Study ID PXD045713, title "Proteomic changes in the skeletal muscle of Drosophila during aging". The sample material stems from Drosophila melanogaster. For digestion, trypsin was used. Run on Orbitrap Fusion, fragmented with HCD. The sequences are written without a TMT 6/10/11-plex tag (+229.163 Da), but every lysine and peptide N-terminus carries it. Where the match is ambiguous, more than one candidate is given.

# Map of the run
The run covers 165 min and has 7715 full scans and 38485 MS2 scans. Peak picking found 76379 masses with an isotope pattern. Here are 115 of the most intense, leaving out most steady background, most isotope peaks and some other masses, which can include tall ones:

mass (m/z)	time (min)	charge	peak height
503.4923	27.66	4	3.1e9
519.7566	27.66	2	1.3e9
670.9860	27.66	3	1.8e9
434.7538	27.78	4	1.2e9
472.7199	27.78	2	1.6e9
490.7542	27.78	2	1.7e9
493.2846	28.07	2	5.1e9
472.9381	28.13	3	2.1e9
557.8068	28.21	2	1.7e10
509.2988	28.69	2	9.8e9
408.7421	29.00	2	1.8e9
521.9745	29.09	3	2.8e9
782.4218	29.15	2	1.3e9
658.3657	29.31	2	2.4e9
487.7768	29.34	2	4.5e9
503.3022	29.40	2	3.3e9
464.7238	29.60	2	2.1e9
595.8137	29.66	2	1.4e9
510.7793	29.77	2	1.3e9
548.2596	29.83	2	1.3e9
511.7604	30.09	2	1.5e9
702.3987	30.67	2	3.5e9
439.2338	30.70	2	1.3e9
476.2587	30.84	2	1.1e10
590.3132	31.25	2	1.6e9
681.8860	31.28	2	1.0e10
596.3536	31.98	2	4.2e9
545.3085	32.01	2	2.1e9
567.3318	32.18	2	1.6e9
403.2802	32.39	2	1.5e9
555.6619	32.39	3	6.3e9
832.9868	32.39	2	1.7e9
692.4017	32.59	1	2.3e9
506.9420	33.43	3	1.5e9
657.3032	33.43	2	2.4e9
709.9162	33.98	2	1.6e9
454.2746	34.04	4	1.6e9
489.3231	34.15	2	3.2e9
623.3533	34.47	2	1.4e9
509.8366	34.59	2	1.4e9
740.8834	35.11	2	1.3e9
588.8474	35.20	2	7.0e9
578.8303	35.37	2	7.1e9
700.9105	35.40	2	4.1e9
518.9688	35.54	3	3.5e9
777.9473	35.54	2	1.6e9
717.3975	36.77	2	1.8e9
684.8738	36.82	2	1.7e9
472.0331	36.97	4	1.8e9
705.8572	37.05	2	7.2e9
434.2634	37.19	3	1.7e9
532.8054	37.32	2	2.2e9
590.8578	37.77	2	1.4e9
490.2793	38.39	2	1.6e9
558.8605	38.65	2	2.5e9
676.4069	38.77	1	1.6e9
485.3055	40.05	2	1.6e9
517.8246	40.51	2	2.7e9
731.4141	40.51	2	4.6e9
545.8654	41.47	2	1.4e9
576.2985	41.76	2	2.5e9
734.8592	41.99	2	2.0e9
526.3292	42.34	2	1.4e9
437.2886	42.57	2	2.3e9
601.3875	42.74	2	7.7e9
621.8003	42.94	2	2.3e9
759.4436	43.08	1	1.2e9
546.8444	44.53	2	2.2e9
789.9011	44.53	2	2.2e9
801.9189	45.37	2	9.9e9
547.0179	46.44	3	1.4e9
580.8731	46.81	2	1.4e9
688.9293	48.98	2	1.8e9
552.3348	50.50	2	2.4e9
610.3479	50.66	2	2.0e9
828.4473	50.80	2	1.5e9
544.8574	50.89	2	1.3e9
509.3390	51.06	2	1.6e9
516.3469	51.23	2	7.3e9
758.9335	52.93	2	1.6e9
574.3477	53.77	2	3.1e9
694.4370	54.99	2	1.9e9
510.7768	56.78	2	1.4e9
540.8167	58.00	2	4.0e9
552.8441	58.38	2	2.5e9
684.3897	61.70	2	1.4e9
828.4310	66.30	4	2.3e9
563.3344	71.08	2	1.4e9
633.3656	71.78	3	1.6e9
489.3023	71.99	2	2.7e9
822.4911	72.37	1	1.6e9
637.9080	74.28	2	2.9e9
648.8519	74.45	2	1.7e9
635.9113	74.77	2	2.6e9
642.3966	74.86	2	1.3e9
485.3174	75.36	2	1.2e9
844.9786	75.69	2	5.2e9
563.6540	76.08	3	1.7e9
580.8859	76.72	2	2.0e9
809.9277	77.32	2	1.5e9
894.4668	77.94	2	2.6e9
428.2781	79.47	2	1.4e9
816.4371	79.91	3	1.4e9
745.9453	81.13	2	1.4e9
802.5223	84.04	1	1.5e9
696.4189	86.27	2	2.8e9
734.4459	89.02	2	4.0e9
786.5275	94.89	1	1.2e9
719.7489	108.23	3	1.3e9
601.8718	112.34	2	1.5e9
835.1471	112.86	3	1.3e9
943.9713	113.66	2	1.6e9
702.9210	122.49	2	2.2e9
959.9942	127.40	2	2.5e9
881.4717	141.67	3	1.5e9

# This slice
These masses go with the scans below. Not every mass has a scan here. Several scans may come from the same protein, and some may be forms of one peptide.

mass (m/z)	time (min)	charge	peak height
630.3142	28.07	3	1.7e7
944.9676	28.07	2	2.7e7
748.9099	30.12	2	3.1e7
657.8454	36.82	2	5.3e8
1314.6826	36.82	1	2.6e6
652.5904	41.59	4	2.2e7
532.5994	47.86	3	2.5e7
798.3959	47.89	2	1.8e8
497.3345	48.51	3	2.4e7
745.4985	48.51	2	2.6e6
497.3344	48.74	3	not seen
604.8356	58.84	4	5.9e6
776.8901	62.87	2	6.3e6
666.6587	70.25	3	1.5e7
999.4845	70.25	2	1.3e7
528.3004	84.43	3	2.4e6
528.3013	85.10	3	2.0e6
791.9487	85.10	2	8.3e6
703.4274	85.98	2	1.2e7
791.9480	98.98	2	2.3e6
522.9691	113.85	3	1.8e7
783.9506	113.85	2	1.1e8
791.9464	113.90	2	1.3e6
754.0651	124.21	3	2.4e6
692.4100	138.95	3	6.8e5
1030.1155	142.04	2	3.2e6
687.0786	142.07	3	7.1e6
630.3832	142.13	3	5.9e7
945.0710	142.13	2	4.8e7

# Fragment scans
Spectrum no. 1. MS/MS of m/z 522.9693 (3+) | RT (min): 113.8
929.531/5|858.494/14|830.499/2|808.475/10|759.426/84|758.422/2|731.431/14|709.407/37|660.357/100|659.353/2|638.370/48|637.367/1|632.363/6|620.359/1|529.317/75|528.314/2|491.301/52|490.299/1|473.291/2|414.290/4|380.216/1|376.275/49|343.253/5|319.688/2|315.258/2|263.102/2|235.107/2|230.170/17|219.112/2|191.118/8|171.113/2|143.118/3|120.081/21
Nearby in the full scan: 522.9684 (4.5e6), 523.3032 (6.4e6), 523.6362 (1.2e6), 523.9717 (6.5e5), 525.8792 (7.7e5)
Match: LADMVVAFDK (0.99)
Identified fragments: 120.081: immonium F, 143.118: int(VA-CO), 171.113: int(VA), 191.118: int(AF-CO), 219.112: int(AF), 230.170: intact tag, 235.107: int(FD-CO), 263.102: int(FD), 315.258: a1, 319.688: y3^2, 343.253: b1, 376.275: y1, 414.290: b2, 473.291: y2-H2O, 491.301: y2, 529.317: b3, 620.359: y3-H2O, 632.363: a4, 638.370: y3, 660.357: b4, 709.407: y4, 731.431: a5, 759.426: b5, 808.475: y5, 830.499: a6, 858.494: b6, 929.531: b7

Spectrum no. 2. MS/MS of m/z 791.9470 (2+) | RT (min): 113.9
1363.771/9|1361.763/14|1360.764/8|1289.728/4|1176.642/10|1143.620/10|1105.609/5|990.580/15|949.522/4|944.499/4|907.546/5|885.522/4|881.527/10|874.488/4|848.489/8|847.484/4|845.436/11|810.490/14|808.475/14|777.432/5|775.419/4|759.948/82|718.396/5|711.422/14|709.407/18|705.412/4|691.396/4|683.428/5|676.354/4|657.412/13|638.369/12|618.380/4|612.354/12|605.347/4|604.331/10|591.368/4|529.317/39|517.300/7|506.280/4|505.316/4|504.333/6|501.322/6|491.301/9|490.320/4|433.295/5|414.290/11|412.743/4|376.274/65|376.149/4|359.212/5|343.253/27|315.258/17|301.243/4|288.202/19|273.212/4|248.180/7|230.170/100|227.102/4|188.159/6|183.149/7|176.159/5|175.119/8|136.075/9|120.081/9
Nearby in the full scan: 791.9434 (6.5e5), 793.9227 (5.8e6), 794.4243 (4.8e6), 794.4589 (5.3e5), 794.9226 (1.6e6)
Relative to scan 1, the neutral mass is about 15.99 Da heavier. Recurring here: that scan's b1, b2, b3, y1, y2, y3, y4 and y5. Shifted by that mass: scan 1's b4 to 676.354, b5 to 775.419, b6 to 874.488.
Match: LADM(+15.99)VVAFDK (0.99)
Identified fragments: 120.081: immonium F, 230.170: intact tag, 315.258: a1, 343.253: b1, 376.274: y1, 414.290: b2, 491.301: y2, 501.322: a3, 529.317: b3, 612.354: b4-CH4SO, 638.369: y3, 676.354: b4, 691.396: y4-H2O, 709.407: y4, 711.422: b5-CH4SO, 759.948: precursor-CH4SO^2, 775.419: b5, 808.475: y5, 810.490: b6-CH4SO, 874.488: b6, 881.527: b7-CH4SO, 907.546: y6, 990.580: y7-CH4SO, 1105.609: y8-CH4SO, 1143.620: b9-CH4SO, 1176.642: y9-CH4SO

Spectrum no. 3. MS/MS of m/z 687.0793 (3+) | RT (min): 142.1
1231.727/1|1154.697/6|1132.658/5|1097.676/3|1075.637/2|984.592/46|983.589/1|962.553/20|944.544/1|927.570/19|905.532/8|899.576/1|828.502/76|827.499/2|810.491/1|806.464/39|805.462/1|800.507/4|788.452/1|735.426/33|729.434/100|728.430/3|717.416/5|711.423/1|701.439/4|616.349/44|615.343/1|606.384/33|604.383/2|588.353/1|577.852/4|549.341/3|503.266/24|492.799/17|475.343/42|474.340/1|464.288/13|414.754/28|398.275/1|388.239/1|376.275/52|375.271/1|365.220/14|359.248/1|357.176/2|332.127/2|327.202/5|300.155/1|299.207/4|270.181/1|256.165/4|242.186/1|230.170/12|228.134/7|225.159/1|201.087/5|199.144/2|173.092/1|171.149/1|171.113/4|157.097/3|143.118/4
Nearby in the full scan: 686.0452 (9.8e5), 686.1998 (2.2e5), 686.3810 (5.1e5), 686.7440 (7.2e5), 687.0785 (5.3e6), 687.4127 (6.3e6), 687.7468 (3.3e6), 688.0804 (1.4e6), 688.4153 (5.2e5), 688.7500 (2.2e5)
Match: SADILVVGIGVAEMVK (0.99)
Identified fragments: 143.118: int(GI-CO), 157.097: int(VG), 171.113: int(GI), 171.149: int(VV-CO), 173.092: int(AE-CO), 199.144: int(VV), 201.087: int(AE), 228.134: int(GIG), 230.170: intact tag, 256.165: int(VVG), 270.181: int(VGI), 300.155: int(ADI), 327.202: int(VGIG), 332.127: int(AEM), 357.176: int(GVAE), 359.248: y1-NH3, 376.275: y1, 388.239: b2, 475.343: y2, 503.266: b3, 588.353: a4, 606.384: y3, 616.349: b4, 701.439: a5, 711.423: b5-H2O, 717.416: y4-H2O, 729.434: b5, 735.426: y4, 788.452: y5-H2O, 800.507: a6, 806.464: y5, 810.491: b6-H2O, 827.499: y14-H2O^2, 828.502: b6, 899.576: a7, 905.532: y6, 927.570: b7, 944.544: y7-H2O, 962.553: y7, 984.592: b8, 1075.637: y8, 1097.676: b9, 1132.658: y9, 1154.697: b10, 1231.727: y10

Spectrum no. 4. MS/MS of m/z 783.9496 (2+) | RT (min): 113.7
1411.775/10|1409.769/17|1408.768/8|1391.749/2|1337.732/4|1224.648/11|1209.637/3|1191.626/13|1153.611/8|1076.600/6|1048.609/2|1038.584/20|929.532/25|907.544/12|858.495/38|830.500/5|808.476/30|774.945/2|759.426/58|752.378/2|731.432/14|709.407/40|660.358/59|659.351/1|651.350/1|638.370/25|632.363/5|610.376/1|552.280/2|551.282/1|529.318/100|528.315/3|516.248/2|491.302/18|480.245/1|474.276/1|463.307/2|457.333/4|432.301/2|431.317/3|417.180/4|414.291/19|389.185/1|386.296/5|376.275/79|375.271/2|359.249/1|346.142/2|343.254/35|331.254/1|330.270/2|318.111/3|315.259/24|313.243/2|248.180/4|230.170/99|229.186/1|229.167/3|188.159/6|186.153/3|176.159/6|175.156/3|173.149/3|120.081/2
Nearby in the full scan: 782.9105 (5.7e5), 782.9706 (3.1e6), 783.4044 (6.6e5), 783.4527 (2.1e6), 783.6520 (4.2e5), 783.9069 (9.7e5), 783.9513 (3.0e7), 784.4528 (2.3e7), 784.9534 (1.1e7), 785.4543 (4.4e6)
Same neutral mass as scan 1, at another charge and at about the same time. Recurring here: that scan's b5, b6, b7, y1, y2, y3, y4 and y5.
Match: LADMVVAFDK (0.99)
Identified fragments: 120.081: immonium F, 230.170: intact tag, 315.259: a1, 318.111: int(ADM), 343.254: b1, 346.142: int(DMV), 359.249: y1-NH3, 376.275: y1, 386.296: a2, 414.291: b2, 417.180: int(ADMV), 474.276: y2-NH3, 491.302: y2, 529.318: b3, 632.363: a4, 638.370: y3, 660.358: b4, 709.407: y4, 731.432: a5, 759.426: b5, 774.945: precursor-H2O^2, 808.476: y5, 830.500: a6, 858.495: b6, 907.544: y6, 929.532: b7, 1038.584: y7, 1048.609: a8, 1076.600: b8, 1153.611: y8, 1191.626: b9, 1224.648: y9

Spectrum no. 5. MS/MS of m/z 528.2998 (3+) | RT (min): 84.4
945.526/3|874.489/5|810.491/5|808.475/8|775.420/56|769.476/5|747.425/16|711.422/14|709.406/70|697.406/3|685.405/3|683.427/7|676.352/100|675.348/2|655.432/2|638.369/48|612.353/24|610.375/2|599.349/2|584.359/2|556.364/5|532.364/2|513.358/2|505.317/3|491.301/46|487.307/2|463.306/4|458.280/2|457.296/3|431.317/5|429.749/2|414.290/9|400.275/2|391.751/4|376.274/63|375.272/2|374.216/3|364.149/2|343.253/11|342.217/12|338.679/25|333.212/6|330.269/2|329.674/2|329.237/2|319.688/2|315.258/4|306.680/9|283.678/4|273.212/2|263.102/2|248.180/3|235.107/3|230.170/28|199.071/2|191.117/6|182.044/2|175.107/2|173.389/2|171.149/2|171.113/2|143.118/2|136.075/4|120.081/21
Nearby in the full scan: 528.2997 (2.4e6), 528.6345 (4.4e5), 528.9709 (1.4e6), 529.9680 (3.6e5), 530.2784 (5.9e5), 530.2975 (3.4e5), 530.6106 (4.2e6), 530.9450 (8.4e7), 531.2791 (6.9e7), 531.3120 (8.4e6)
Same neutral mass as scan 2, at another charge, but 29 min earlier. Shared peaks include scan 2's b4, b5, b6, y1, y2, y3, y4 and y5.
Match: LADM(+15.99)VVAFDK (0.99)
Identified fragments: 120.081: immonium F, 143.118: int(VA-CO), 171.113: int(VA), 230.170: intact tag, 235.107: int(FD-CO), 263.102: int(FD), 315.258: a1, 319.688: y3^2, 343.253: b1, 376.274: y1, 414.290: b2, 491.301: y2, 612.353: b4-CH4SO, 638.369: y3, 676.352: b4, 709.406: y4, 711.422: b5-CH4SO, 747.425: a5, 775.420: b5, 808.475: y5, 810.491: b6-CH4SO, 874.489: b6, 945.526: b7

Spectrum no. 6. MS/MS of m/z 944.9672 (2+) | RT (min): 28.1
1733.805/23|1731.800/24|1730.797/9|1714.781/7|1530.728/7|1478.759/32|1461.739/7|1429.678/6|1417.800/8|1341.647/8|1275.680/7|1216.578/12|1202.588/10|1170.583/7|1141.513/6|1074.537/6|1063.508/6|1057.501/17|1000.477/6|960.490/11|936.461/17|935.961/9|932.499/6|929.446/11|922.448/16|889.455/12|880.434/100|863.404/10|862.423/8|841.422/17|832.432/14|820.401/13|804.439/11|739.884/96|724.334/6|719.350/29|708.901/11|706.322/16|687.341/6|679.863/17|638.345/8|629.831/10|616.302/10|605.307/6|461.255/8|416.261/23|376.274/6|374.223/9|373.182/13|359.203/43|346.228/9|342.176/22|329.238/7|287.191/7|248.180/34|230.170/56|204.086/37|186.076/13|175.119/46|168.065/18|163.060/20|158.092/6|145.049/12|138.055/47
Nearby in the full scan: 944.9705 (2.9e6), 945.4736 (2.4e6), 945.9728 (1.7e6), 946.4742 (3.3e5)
Match: GSSSGNLGAGGQAGAEPSR (0.99)
Identified fragments: 158.092: y1-NH3, 175.119: y1, 230.170: intact tag, 287.191: b1, 342.176: y3-NH3, 346.228: a2, 359.203: y3, 374.223: b2, 461.255: b3, 605.307: b5, 616.302: y6, 687.341: y7, 719.350: b6, 804.439: a7, 832.432: b7, 889.455: b8, 929.446: y10, 932.499: a9, 935.961: precursor-H2O^2, 936.461: precursor-NH3^2, 960.490: b9, 1000.477: y11, 1057.501: y12, 1074.537: b11, 1170.583: y13, 1202.588: b12, 1341.647: y15, 1530.728: b16

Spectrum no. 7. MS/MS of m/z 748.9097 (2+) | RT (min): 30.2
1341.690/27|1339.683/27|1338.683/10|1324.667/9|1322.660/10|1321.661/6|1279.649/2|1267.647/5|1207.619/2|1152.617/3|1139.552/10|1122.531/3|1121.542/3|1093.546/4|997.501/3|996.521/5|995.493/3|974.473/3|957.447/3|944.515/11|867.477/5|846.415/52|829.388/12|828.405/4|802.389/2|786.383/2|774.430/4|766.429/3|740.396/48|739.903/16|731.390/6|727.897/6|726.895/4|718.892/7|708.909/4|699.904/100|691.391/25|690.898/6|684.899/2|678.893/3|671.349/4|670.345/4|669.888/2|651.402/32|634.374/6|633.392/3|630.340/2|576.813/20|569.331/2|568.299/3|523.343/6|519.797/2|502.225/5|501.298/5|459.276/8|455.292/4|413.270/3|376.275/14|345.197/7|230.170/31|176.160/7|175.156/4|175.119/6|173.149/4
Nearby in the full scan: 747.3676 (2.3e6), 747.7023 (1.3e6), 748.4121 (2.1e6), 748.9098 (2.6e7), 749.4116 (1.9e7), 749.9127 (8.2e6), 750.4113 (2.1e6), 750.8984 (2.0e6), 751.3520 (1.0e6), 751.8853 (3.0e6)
Match: DRETDQFK (0.99)
Identified fragments: 230.170: intact tag, 345.197: b1, 376.275: y1, 501.298: b2, 502.225: int(RETD), 523.343: y2, 568.299: y7-NH3^2, 576.813: y7^2, 630.340: b3, 633.392: y3-H2O, 634.374: y3-NH3, 651.402: y3, 731.390: b4, 739.903: precursor-H2O^2, 740.396: precursor-NH3^2, 766.429: y4, 828.405: b5-H2O, 829.388: b5-NH3, 846.415: b5, 867.477: y5, 957.447: b6-NH3, 974.473: b6, 996.521: y6, 1093.546: a7, 1121.542: b7, 1152.617: y7

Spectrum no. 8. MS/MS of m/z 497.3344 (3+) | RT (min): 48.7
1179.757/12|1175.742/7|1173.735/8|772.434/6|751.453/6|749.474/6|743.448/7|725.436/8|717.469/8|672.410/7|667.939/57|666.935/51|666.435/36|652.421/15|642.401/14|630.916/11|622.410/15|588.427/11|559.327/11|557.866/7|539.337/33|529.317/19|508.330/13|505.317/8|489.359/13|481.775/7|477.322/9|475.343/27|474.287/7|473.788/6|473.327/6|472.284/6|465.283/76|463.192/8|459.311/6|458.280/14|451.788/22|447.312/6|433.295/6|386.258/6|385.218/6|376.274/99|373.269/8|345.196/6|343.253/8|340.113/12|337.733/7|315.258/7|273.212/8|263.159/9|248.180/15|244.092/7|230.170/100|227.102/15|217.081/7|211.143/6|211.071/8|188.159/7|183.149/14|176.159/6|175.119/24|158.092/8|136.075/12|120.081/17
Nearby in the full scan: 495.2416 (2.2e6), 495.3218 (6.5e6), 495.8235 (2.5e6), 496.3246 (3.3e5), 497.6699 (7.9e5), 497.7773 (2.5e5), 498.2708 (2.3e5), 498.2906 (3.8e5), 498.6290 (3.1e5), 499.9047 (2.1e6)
Match: SKVELVK (0.99)
Identified fragments: 230.170: intact tag, 337.733: b2^2, 376.274: y1, 451.788: b4^2, 475.343: y2, 508.330: b5^2, 557.866: b6^2, 588.427: y3, 717.469: y4

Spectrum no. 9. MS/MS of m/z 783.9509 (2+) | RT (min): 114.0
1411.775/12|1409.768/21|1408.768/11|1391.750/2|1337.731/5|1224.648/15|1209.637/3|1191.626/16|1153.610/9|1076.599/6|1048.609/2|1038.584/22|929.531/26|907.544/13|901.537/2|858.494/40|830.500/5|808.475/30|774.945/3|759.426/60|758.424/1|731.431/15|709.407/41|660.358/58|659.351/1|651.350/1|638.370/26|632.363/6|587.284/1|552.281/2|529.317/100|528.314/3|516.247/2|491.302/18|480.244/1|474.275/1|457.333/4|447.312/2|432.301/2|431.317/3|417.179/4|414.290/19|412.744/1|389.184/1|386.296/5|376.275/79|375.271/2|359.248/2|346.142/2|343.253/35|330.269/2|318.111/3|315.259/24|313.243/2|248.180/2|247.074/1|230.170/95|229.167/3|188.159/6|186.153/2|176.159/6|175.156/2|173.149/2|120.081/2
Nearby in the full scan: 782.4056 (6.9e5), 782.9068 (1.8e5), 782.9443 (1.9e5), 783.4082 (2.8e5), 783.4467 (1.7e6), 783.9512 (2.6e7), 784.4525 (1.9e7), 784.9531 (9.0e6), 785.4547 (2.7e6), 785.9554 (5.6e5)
The same neutral mass as scan 1, at another charge and at about the same time. Shared peaks include that scan's b5, b6, b7, y1, y2, y3, y4 and y5.
Match: LADMVVAFDK (0.99)
Identified fragments: 120.081: immonium F, 230.170: intact tag, 247.074: int(DM), 315.259: a1, 318.111: int(ADM), 343.253: b1, 346.142: int(DMV), 359.248: y1-NH3, 376.275: y1, 386.296: a2, 414.290: b2, 417.179: int(ADMV), 474.275: y2-NH3, 491.302: y2, 529.317: b3, 632.363: a4, 638.370: y3, 660.358: b4, 709.407: y4, 731.431: a5, 759.426: b5, 774.945: precursor-H2O^2, 808.475: y5, 830.500: a6, 858.494: b6, 901.537: a7, 907.544: y6, 929.531: b7, 1038.584: y7, 1048.609: a8, 1076.599: b8, 1153.610: y8, 1191.626: b9, 1224.648: y9

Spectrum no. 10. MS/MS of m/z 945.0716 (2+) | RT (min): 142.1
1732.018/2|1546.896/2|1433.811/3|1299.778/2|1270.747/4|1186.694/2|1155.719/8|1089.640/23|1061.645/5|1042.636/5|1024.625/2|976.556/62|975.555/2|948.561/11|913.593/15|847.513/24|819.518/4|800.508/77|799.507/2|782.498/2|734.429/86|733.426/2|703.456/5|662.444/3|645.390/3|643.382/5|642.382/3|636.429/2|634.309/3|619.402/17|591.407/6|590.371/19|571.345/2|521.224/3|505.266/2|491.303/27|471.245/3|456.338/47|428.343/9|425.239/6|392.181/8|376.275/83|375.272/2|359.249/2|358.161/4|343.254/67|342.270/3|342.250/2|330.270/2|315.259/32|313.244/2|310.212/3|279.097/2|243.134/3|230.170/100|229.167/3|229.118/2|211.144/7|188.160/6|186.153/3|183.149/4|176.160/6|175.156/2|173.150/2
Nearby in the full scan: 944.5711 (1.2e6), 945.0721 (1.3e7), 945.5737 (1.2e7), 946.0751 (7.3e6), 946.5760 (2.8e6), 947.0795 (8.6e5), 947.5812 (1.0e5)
Match: LLYDLELPLVDK (0.99)
Identified fragments: 183.149: int(LP-CO), 211.144: int(LP), 229.118: int(DL), 230.170: intact tag, 243.134: int(LE), 279.097: int(YD), 310.212: int(PLV), 315.259: a1, 343.254: b1, 358.161: int(DLE), 359.249: y1-NH3, 376.275: y1, 392.181: int(LYD), 425.239: int(PLVD), 428.343: a2, 456.338: b2, 471.245: int(DLEL), 491.303: y2, 505.266: int(LYDL), 521.224: int(YDLE), 590.371: y3, 591.407: a3, 619.402: b3, 703.456: y4, 734.429: b4, 782.498: y5-H2O, 800.508: y5, 819.518: a5, 847.513: b5, 913.593: y6, 948.561: a6, 976.556: b6, 1024.625: y7-H2O, 1042.636: y7, 1061.645: a7, 1089.640: b7, 1155.719: y8, 1186.694: b8, 1270.747: y9, 1299.778: b9, 1433.811: y10, 1546.896: y11

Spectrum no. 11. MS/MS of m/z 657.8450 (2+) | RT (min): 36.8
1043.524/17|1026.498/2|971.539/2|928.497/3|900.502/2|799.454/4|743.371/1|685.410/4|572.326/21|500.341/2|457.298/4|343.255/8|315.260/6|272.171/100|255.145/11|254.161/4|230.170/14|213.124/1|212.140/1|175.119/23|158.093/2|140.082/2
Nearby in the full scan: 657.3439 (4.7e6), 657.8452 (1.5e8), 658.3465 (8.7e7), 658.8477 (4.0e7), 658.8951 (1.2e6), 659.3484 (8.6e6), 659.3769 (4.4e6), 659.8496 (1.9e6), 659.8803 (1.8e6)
Match: INDLNEDPR (0.99)
Identified fragments: 158.093: y1-NH3, 175.119: y1, 230.170: intact tag, 254.161: y2-H2O, 255.145: y2-NH3, 272.171: y2, 315.260: a1, 343.255: b1, 457.298: b2, 572.326: b3, 685.410: b4, 743.371: y6, 799.454: b5, 900.502: a6, 928.497: b6, 1026.498: b7-NH3, 1043.524: b7

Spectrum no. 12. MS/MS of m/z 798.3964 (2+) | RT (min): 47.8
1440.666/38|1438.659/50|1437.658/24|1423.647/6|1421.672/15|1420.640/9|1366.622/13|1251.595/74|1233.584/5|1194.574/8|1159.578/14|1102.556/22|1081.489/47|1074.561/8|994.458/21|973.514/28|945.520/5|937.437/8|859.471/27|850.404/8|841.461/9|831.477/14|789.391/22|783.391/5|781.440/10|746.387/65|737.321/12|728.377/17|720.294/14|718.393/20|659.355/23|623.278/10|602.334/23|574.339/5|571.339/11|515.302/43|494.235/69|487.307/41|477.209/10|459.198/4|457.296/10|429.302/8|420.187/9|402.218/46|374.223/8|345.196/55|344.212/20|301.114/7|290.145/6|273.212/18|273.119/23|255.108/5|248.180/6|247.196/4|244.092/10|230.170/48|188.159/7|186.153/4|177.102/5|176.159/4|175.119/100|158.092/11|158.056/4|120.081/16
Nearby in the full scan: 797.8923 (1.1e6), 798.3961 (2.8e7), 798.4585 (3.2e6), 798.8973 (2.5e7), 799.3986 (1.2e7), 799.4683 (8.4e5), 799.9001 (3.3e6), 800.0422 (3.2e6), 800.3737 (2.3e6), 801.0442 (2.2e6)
Match: DGISGSINEGFDR (0.99)
Identified fragments: 120.081: immonium F, 158.092: y1-NH3, 175.119: y1, 230.170: intact tag, 244.092: int(NE), 273.119: y2-NH3, 290.145: y2, 301.114: int(NEG), 345.196: b1, 374.223: a2, 402.218: b2, 420.187: y3-NH3, 477.209: y4-NH3, 487.307: a3, 494.235: y4, 515.302: b3, 574.339: a4, 602.334: b4, 623.278: y5, 659.355: b5, 718.393: a6, 720.294: y6-NH3, 728.377: b6-H2O, 737.321: y6, 746.387: b6, 789.391: precursor-H2O^2, 831.477: a7, 841.461: b7-H2O, 850.404: y7, 859.471: b7, 937.437: y8, 945.520: a8, 973.514: b8, 994.458: y9, 1074.561: a9, 1081.489: y10, 1102.556: b9, 1159.578: b10, 1194.574: y11, 1233.584: y12-H2O, 1251.595: y12, 1421.672: b12

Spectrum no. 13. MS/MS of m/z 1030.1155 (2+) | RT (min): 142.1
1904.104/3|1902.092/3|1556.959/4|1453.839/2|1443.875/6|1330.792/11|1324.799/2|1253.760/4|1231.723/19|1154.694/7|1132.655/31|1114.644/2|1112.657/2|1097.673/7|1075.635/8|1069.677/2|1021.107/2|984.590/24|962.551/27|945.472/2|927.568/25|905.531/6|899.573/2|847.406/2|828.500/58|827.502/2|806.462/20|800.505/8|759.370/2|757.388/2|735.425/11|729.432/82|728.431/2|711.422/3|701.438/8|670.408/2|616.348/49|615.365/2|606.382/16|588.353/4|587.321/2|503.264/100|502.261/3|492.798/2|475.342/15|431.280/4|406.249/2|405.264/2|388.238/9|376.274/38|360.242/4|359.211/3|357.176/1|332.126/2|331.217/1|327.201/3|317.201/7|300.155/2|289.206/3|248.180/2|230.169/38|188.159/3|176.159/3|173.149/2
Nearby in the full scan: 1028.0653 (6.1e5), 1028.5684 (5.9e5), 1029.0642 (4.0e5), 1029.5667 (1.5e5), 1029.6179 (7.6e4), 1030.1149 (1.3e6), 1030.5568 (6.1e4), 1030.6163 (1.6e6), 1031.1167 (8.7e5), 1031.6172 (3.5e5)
Same neutral mass as scan 3, in a different charge state and at about the same time. The peaks in common include that scan's y3, y4, y5, y6, y7, y8, y9 and y10.
Match: SADILVVGIGVAEMVK (0.99)
Identified fragments: 230.169: intact tag, 289.206: a1, 300.155: int(ADI), 317.201: b1, 327.201: int(VGIG), 332.126: int(AEM), 357.176: int(GVAE), 360.242: a2, 376.274: y1, 388.238: b2, 475.342: y2, 503.264: b3, 588.353: a4, 606.382: y3, 616.348: b4, 701.438: a5, 711.422: b5-H2O, 729.432: b5, 735.425: y4, 800.505: a6, 806.462: y5, 828.500: b6, 899.573: a7, 905.531: y6, 927.568: b7, 962.551: y7, 984.590: b8, 1021.107: precursor-H2O^2, 1069.677: a9, 1075.635: y8, 1097.673: b9, 1114.644: y9-H2O, 1132.655: y9, 1154.694: b10, 1231.723: y10, 1253.760: b11, 1324.799: b12, 1330.792: y11, 1443.875: y12, 1453.839: b13, 1556.959: y13

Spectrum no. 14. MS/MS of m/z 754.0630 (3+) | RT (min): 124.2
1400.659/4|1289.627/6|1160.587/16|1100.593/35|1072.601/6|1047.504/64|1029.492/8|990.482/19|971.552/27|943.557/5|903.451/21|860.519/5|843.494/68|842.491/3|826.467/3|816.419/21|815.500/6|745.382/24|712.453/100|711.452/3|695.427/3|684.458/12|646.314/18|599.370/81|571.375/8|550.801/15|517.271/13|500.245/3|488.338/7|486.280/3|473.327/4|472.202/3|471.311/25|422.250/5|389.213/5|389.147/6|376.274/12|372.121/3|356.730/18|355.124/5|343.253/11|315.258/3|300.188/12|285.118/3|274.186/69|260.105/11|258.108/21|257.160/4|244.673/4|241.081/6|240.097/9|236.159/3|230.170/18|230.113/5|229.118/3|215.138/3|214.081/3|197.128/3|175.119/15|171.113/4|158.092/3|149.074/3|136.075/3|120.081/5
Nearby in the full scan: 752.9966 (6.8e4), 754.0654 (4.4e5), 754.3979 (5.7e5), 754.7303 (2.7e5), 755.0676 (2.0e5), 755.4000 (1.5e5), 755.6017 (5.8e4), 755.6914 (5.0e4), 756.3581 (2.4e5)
Match: LQQLMQELGSSAVEQDVR (0.99)
Identified fragments: 158.092: y1-NH3, 171.113: int(LG), 175.119: y1, 229.118: int(VE), 230.113: int(QE-CO), 230.170: intact tag, 240.097: int(QE-H2O), 257.160: y2-NH3, 258.108: int(QE), 260.105: int(MQ), 274.186: y2, 315.258: a1, 343.253: b1, 389.147: int(MQE), 389.213: y3, 471.311: b2, 472.202: int(VEQD), 500.245: y4-NH3, 517.271: y4, 571.375: a3, 599.370: b3, 646.314: y5, 684.458: a4, 695.427: b4-NH3, 712.453: b4, 745.382: y6, 815.500: a5, 816.419: y7, 826.467: b5-NH3, 843.494: b5, 903.451: y8, 943.557: a6, 971.552: b6, 990.482: y9, 1029.492: y10-H2O, 1047.504: y10, 1072.601: a7, 1100.593: b7, 1160.587: y11, 1289.627: y12, 1400.659: y13-NH3

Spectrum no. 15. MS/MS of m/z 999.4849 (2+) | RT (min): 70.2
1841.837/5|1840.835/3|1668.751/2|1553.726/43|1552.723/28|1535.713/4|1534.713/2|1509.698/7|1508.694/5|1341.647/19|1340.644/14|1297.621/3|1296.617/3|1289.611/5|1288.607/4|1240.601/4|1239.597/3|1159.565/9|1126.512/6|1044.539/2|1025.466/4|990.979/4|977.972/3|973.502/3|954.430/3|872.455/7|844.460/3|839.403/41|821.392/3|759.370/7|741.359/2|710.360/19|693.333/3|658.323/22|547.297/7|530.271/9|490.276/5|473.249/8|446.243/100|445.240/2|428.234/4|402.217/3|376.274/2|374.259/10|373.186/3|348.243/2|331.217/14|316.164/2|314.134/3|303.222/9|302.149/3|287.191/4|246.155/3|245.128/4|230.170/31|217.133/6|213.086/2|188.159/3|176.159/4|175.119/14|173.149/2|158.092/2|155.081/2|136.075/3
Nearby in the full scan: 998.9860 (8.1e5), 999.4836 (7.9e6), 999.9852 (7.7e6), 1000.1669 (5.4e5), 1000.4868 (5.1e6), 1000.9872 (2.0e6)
Match: TDPDTLTADEYGPFAR (0.99)
Identified fragments: 136.075: immonium Y, 155.081: int(GP), 158.092: y1-NH3, 175.119: y1, 213.086: int(DP), 217.133: int(PF-CO), 230.170: intact tag, 245.128: int(PF), 246.155: y2, 302.149: int(GPF), 303.222: a1, 314.134: int(PDT), 316.164: int(PFA), 331.217: b1, 373.186: int(GPFA), 428.234: b2-H2O, 446.243: b2, 473.249: y4-NH3, 490.276: y4, 530.271: y5-NH3, 547.297: y5, 658.323: b4, 693.333: y6-NH3, 710.360: y6, 741.359: b5-H2O, 759.370: b5, 821.392: y7-H2O, 839.403: y7, 844.460: a6, 872.455: b6, 954.430: y8, 973.502: b7, 990.979: precursor-NH3^2, 1025.466: y9, 1044.539: b8, 1126.512: y10, 1159.565: b9, 1239.597: y11, 1240.601: y11 13C, 1288.607: b10, 1289.611: b10 13C, 1340.644: y12, 1341.647: y12 13C, 1508.694: b12, 1509.698: b12 13C, 1534.713: y14-H2O, 1535.713: y14-H2O 13C, 1552.723: y14, 1553.726: y14 13C

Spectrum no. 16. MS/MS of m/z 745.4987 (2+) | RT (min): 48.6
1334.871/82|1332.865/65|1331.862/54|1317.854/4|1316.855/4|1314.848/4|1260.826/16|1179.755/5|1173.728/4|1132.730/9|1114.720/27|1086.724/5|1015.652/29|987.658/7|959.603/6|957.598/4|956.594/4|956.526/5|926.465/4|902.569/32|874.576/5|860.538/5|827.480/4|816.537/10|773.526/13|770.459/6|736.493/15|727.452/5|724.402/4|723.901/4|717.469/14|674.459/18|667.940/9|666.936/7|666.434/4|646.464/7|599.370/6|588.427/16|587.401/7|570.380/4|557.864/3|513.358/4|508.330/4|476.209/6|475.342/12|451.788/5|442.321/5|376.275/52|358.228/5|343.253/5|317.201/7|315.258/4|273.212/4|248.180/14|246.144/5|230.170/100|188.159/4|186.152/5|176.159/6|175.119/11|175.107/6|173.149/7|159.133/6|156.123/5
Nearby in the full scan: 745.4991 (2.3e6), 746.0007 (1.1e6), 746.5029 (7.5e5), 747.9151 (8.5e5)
The same neutral mass as scan 8, in a different charge state and at about the same time. The peaks in common include that scan's b4^2, b5^2, b6^2, y1, y2, y3 and y4.
Match: SKVELVK (0.99)
Identified fragments: 230.170: intact tag, 317.201: b1, 376.275: y1, 451.788: b4^2, 475.342: y2, 508.330: b5^2, 557.864: b6^2, 587.401: y6^2, 588.427: y3, 646.464: a2, 674.459: b2, 717.469: y4, 736.493: precursor-H2O^2, 773.526: b3, 816.537: y5, 874.576: a4, 902.569: b4, 987.658: a5, 1015.652: b5, 1086.724: a6, 1114.720: b6

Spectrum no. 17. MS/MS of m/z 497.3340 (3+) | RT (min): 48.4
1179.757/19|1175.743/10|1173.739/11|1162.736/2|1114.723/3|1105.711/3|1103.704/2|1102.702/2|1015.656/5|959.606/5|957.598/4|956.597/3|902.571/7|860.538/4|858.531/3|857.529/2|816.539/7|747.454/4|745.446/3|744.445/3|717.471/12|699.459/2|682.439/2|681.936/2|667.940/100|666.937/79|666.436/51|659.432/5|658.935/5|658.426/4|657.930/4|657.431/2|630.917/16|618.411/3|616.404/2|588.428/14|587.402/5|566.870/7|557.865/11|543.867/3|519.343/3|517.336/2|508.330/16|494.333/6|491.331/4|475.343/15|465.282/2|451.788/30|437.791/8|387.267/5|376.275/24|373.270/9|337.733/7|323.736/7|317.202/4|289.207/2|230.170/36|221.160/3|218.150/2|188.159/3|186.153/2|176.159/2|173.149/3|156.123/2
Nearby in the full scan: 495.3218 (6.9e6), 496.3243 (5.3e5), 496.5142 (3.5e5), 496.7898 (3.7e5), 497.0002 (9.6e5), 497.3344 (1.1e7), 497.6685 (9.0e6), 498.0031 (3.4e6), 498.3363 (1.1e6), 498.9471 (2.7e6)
The same precursor as scan 8 and at about the same time. Recurring here: scan 8's b2^2, b4^2, b5^2, b6^2, y1, y2, y3 and y4.
Match: SKVELVK (0.99)
Identified fragments: 230.170: intact tag, 289.207: a1, 317.202: b1, 337.733: b2^2, 376.275: y1, 387.267: b3^2, 451.788: b4^2, 475.343: y2, 491.331: precursor-H2O^3, 508.330: b5^2, 557.865: b6^2, 587.402: y6^2, 588.428: y3, 657.431: b2-NH3, 699.459: y4-H2O, 717.471: y4, 816.539: y5, 902.571: b4, 1015.656: b5, 1114.723: b6

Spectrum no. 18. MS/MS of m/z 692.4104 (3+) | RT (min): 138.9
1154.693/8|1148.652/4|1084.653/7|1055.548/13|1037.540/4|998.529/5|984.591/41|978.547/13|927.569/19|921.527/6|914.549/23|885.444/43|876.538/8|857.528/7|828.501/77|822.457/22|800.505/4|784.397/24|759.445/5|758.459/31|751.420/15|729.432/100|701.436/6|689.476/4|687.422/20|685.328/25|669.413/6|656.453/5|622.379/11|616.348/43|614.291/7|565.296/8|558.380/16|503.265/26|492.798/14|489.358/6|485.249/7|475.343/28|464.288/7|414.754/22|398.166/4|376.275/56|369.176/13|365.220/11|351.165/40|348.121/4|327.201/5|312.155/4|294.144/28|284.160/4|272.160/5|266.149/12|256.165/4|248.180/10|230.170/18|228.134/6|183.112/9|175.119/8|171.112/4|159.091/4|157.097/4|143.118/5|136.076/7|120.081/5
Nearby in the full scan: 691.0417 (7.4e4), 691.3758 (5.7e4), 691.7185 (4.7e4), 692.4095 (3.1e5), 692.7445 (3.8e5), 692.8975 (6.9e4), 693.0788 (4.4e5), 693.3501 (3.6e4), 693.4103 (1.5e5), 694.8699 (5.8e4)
Compared with scan 13, this peptide measures about 15.99 Da heavier. The peaks in common include scan 13's b4, b5, b6, b7, b8, b10, y1 and y2. Moved by the same mass: scan 13's y3 to 622.379, y4 to 751.420, y5 to 822.457, y6 to 921.527, y7 to 978.547.
Match: SADILVVGIGVAEM(+15.99)VK (0.99)
Identified fragments: 143.118: int(GI-CO), 157.097: int(VG), 171.112: int(GI), 228.134: int(GIG), 230.170: intact tag, 256.165: int(VVG), 327.201: int(VGIG), 348.121: int(AEM(+15.99)), 376.275: y1, 475.343: y2, 503.265: b3, 558.380: y3-CH4SO, 616.348: b4, 622.379: y3, 687.422: y4-CH4SO, 701.436: a5, 729.432: b5, 751.420: y4, 758.459: y5-CH4SO, 800.505: a6, 822.457: y5, 828.501: b6, 857.528: y6-CH4SO, 914.549: y7-CH4SO, 921.527: y6, 927.569: b7, 978.547: y7, 984.591: b8, 1084.653: y9-CH4SO, 1148.652: y9, 1154.693: b10

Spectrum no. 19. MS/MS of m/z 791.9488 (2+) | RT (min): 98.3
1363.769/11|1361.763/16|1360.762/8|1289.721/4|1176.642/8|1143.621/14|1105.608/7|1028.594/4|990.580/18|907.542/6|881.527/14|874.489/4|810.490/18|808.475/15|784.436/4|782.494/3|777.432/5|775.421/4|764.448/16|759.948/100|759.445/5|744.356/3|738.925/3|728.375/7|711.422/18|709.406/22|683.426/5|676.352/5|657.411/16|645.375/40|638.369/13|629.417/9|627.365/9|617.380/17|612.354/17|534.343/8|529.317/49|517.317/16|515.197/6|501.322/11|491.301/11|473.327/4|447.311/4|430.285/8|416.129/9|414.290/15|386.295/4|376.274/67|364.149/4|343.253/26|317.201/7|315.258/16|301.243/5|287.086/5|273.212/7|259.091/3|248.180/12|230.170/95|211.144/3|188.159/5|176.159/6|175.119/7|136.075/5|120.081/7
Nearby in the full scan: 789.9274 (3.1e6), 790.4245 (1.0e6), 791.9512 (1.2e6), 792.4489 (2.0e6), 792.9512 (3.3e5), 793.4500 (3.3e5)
The same precursor as scan 2, but 16 min earlier. The peaks in common include that scan's b5, b6, y1, y2, y3, y4, y5 and y6.
Match: LADM(+15.99)VVAFDK (0.99)
Identified fragments: 120.081: immonium F, 230.170: intact tag, 315.258: a1, 343.253: b1, 376.274: y1, 386.295: a2, 414.290: b2, 491.301: y2, 501.322: a3, 529.317: b3, 612.354: b4-CH4SO, 638.369: y3, 676.352: b4, 709.406: y4, 711.422: b5-CH4SO, 759.948: precursor-CH4SO^2, 775.421: b5, 808.475: y5, 810.490: b6-CH4SO, 874.489: b6, 881.527: b7-CH4SO, 907.542: y6, 990.580: y7-CH4SO, 1028.594: b8-CH4SO, 1105.608: y8-CH4SO, 1143.621: b9-CH4SO, 1176.642: y9-CH4SO

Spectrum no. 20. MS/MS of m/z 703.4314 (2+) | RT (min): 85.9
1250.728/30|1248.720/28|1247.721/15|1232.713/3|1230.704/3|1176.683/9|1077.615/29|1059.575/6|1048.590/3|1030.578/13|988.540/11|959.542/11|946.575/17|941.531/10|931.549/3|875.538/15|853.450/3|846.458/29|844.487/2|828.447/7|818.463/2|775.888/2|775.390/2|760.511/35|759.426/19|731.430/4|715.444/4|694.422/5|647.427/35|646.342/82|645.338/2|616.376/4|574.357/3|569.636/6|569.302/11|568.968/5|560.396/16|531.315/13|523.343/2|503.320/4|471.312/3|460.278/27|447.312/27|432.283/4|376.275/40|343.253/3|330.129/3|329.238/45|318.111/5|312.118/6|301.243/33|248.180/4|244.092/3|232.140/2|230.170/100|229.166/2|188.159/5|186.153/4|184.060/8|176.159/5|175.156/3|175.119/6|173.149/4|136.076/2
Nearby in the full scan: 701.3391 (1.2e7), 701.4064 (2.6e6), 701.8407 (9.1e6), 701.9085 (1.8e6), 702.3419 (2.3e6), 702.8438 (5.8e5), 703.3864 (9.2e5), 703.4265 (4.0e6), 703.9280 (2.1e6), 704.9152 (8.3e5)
Match: VMADISLAK (0.90)
Identified fragments: 230.170: intact tag, 301.243: a1, 318.111: int(MAD), 329.238: b1, 376.275: y1, 432.283: a2, 447.312: y2, 460.278: b2, 503.320: a3, 531.315: b3, 560.396: y3, 646.342: b4, 647.427: y4, 694.422: precursor-H2O^2, 731.430: a5, 759.426: b5, 760.511: y5, 818.463: a6, 828.447: b6-H2O, 846.458: b6, 875.538: y6, 931.549: a7, 941.531: b7-H2O, 946.575: y7, 959.542: b7, 1030.578: b8, 1077.615: y8

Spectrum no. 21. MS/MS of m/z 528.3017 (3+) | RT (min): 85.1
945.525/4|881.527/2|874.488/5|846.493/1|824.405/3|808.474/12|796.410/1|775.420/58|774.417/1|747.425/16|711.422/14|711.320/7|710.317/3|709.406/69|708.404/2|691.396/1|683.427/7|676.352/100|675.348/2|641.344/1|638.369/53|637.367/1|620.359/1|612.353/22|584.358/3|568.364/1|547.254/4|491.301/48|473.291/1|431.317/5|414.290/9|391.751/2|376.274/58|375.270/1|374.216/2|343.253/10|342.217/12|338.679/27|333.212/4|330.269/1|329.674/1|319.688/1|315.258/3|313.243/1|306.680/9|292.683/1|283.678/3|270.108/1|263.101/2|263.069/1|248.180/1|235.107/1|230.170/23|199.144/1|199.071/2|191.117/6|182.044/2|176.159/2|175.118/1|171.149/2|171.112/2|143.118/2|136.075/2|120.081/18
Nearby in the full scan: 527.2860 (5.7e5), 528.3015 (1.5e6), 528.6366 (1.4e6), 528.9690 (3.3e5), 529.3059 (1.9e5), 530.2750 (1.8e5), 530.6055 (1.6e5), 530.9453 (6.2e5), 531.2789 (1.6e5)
Same neutral mass as scan 19, at another charge, but 13 min earlier. The peaks in common include that scan's b4, b5, b6, y1, y2, y3, y4 and y5.
Match: LADM(+15.99)VVAFDK (0.99)
Identified fragments: 120.081: immonium F, 143.118: int(VA-CO), 171.112: int(VA), 171.149: int(VV-CO), 199.144: int(VV), 230.170: intact tag, 235.107: int(FD-CO), 263.069: int(DM(+15.99)), 263.101: int(FD), 315.258: a1, 319.688: y3^2, 343.253: b1, 376.274: y1, 414.290: b2, 473.291: y2-H2O, 491.301: y2, 612.353: b4-CH4SO, 620.359: y3-H2O, 638.369: y3, 676.352: b4, 691.396: y4-H2O, 709.406: y4, 711.422: b5-CH4SO, 747.425: a5, 775.420: b5, 808.474: y5, 846.493: a6, 874.488: b6, 881.527: b7-CH4SO, 945.525: b7

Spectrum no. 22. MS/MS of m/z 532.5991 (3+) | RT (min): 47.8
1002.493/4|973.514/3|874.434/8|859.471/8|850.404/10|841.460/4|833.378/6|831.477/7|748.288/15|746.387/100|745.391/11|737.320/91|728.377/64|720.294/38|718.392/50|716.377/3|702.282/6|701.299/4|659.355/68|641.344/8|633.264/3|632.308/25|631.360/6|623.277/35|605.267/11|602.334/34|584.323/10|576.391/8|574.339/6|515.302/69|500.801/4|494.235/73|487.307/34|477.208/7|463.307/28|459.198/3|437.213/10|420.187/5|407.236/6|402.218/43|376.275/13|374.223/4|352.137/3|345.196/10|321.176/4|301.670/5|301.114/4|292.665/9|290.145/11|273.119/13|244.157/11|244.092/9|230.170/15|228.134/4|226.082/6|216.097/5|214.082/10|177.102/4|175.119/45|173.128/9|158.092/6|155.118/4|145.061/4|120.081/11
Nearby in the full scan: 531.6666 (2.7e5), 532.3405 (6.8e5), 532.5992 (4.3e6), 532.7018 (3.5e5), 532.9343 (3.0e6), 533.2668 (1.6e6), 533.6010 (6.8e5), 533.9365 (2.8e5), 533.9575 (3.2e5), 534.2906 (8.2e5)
Same neutral mass as scan 12, in a different charge state and at about the same time. Shared peaks include scan 12's b7, b8, y1, y2, y4, y5, y6 and y7.
Match: DGISGSINEGFDR (0.99)
Identified fragments: 120.081: immonium F, 145.061: int(SG), 158.092: y1-NH3, 175.119: y1, 216.097: int(NE-CO), 226.082: int(NE-H2O), 228.134: int(IN), 230.170: intact tag, 244.092: int(NE), 273.119: y2-NH3, 290.145: y2, 301.114: int(NEG), 345.196: b1, 374.223: a2, 402.218: b2, 420.187: y3-NH3, 437.213: y3, 477.208: y4-NH3, 487.307: a3, 494.235: y4, 515.302: b3, 574.339: a4, 584.323: b4-H2O, 602.334: b4, 605.267: y5-H2O, 623.277: y5, 631.360: a5, 641.344: b5-H2O, 659.355: b5, 718.392: a6, 720.294: y6-NH3, 728.377: b6-H2O, 737.320: y6, 746.387: b6, 831.477: a7, 833.378: y7-NH3, 841.460: b7-H2O, 850.404: y7, 859.471: b7, 973.514: b8

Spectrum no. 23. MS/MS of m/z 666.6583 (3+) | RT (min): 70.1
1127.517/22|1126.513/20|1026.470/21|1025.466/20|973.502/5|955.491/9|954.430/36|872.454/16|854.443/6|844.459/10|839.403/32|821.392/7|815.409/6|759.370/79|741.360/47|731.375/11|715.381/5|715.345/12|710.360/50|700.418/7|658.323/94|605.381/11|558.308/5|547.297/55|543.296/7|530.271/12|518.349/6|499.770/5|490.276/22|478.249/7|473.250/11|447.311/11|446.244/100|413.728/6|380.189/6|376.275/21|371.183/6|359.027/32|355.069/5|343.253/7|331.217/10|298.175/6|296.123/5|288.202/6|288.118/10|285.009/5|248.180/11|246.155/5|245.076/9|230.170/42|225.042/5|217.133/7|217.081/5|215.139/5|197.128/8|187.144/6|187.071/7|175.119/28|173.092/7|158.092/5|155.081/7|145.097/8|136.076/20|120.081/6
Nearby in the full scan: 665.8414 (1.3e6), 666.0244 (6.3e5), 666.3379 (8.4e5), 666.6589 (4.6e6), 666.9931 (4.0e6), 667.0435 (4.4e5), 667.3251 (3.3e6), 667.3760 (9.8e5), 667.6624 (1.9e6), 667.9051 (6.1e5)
Same neutral mass as scan 15, in a different charge state and at about the same time. Shared peaks include that scan's y2, y4, y5, y6, y7, y8, y9 and y10.
Match: TDPDTLTADEYGPFAR (0.99)
Identified fragments: 120.081: immonium F, 136.076: immonium Y, 145.097: int(TA-CO), 155.081: int(GP), 158.092: y1-NH3, 173.092: int(TA), 175.119: y1, 187.071: int(AD), 187.144: int(TL-CO), 197.128: int(TL-H2O), 215.139: int(TL), 217.081: int(DT), 230.170: intact tag, 245.076: int(DE), 246.155: y2, 288.118: int(TAD), 331.217: b1, 446.244: b2, 473.250: y4-NH3, 490.276: y4, 530.271: y5-NH3, 543.296: b3, 547.297: y5, 658.323: b4, 710.360: y6, 731.375: a5, 741.360: b5-H2O, 759.370: b5, 821.392: y7-H2O, 839.403: y7, 844.459: a6, 854.443: b6-H2O, 872.454: b6, 954.430: y8, 955.491: b7-H2O, 973.502: b7, 1025.466: y9, 1026.470: y9 13C, 1126.513: y10, 1127.517: y10 13C

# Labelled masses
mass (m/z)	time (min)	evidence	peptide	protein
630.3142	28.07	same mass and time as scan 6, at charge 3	GSSSGNLGAGGQAGAEPSR	Ca-beta
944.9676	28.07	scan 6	GSSSGNLGAGGQAGAEPSR	Ca-beta
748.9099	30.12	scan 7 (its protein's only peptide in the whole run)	DRETDQFK	eIF4H1 (rests on one peptide)
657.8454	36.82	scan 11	INDLNEDPR	pug
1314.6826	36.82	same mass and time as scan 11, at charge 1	INDLNEDPR	pug
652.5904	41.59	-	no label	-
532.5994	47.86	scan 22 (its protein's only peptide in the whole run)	DGISGSINEGFDR	Tsp42Ei (rests on one peptide)
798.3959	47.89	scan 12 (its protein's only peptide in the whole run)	DGISGSINEGFDR	Tsp42Ei (rests on one peptide)
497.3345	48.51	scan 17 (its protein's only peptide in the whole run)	SKVELVK	RH49505p (Q8SWZ8) (rests on one peptide)
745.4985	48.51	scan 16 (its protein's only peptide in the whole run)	SKVELVK	RH49505p (Q8SWZ8) (rests on one peptide)
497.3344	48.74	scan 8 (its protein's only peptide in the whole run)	SKVELVK	RH49505p (Q8SWZ8) (rests on one peptide)
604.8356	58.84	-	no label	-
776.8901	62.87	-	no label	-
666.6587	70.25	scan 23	TDPDTLTADEYGPFAR	pug
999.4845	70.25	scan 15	TDPDTLTADEYGPFAR	pug
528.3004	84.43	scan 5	LADM(+15.99)VVAFDK	pug
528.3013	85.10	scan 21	LADM(+15.99)VVAFDK	pug
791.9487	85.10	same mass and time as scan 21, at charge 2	LADM(+15.99)VVAFDK	pug
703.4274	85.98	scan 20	VMADISLAK	Ca-beta
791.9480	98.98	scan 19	LADM(+15.99)VVAFDK	pug
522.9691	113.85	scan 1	LADMVVAFDK	pug
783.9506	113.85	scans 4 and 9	LADMVVAFDK	pug
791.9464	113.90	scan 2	LADM(+15.99)VVAFDK	pug
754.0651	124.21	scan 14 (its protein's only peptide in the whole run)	LQQLMQELGSSAVEQDVR	Ack (rests on one peptide)
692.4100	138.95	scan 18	SADILVVGIGVAEM(+15.99)VK	pug
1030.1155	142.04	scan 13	SADILVVGIGVAEMVK	pug
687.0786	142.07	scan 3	SADILVVGIGVAEMVK	pug
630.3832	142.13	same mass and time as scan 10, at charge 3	LLYDLELPLVDK	pug
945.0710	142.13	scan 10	LLYDLELPLVDK	pug

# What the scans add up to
- Scans 1, 2, 3, 4, 5, 9, 10, 11, 13, 15, 18, 19, 21 and 23: 5 peptides of C-1-tetrahydrofolate synthase, cytoplasmic (pug, O96553). These scans cover residues 119-127, 241-256, 538-553, 619-628 and 847-858 of its 968 residues.
- Scans 6 and 20: 2 peptides of Ca2+-channel-protein-beta-subunit, isoform L (Ca-beta, M9PD84). These scans cover residues 166-184 and 275-283 of its 844 residues.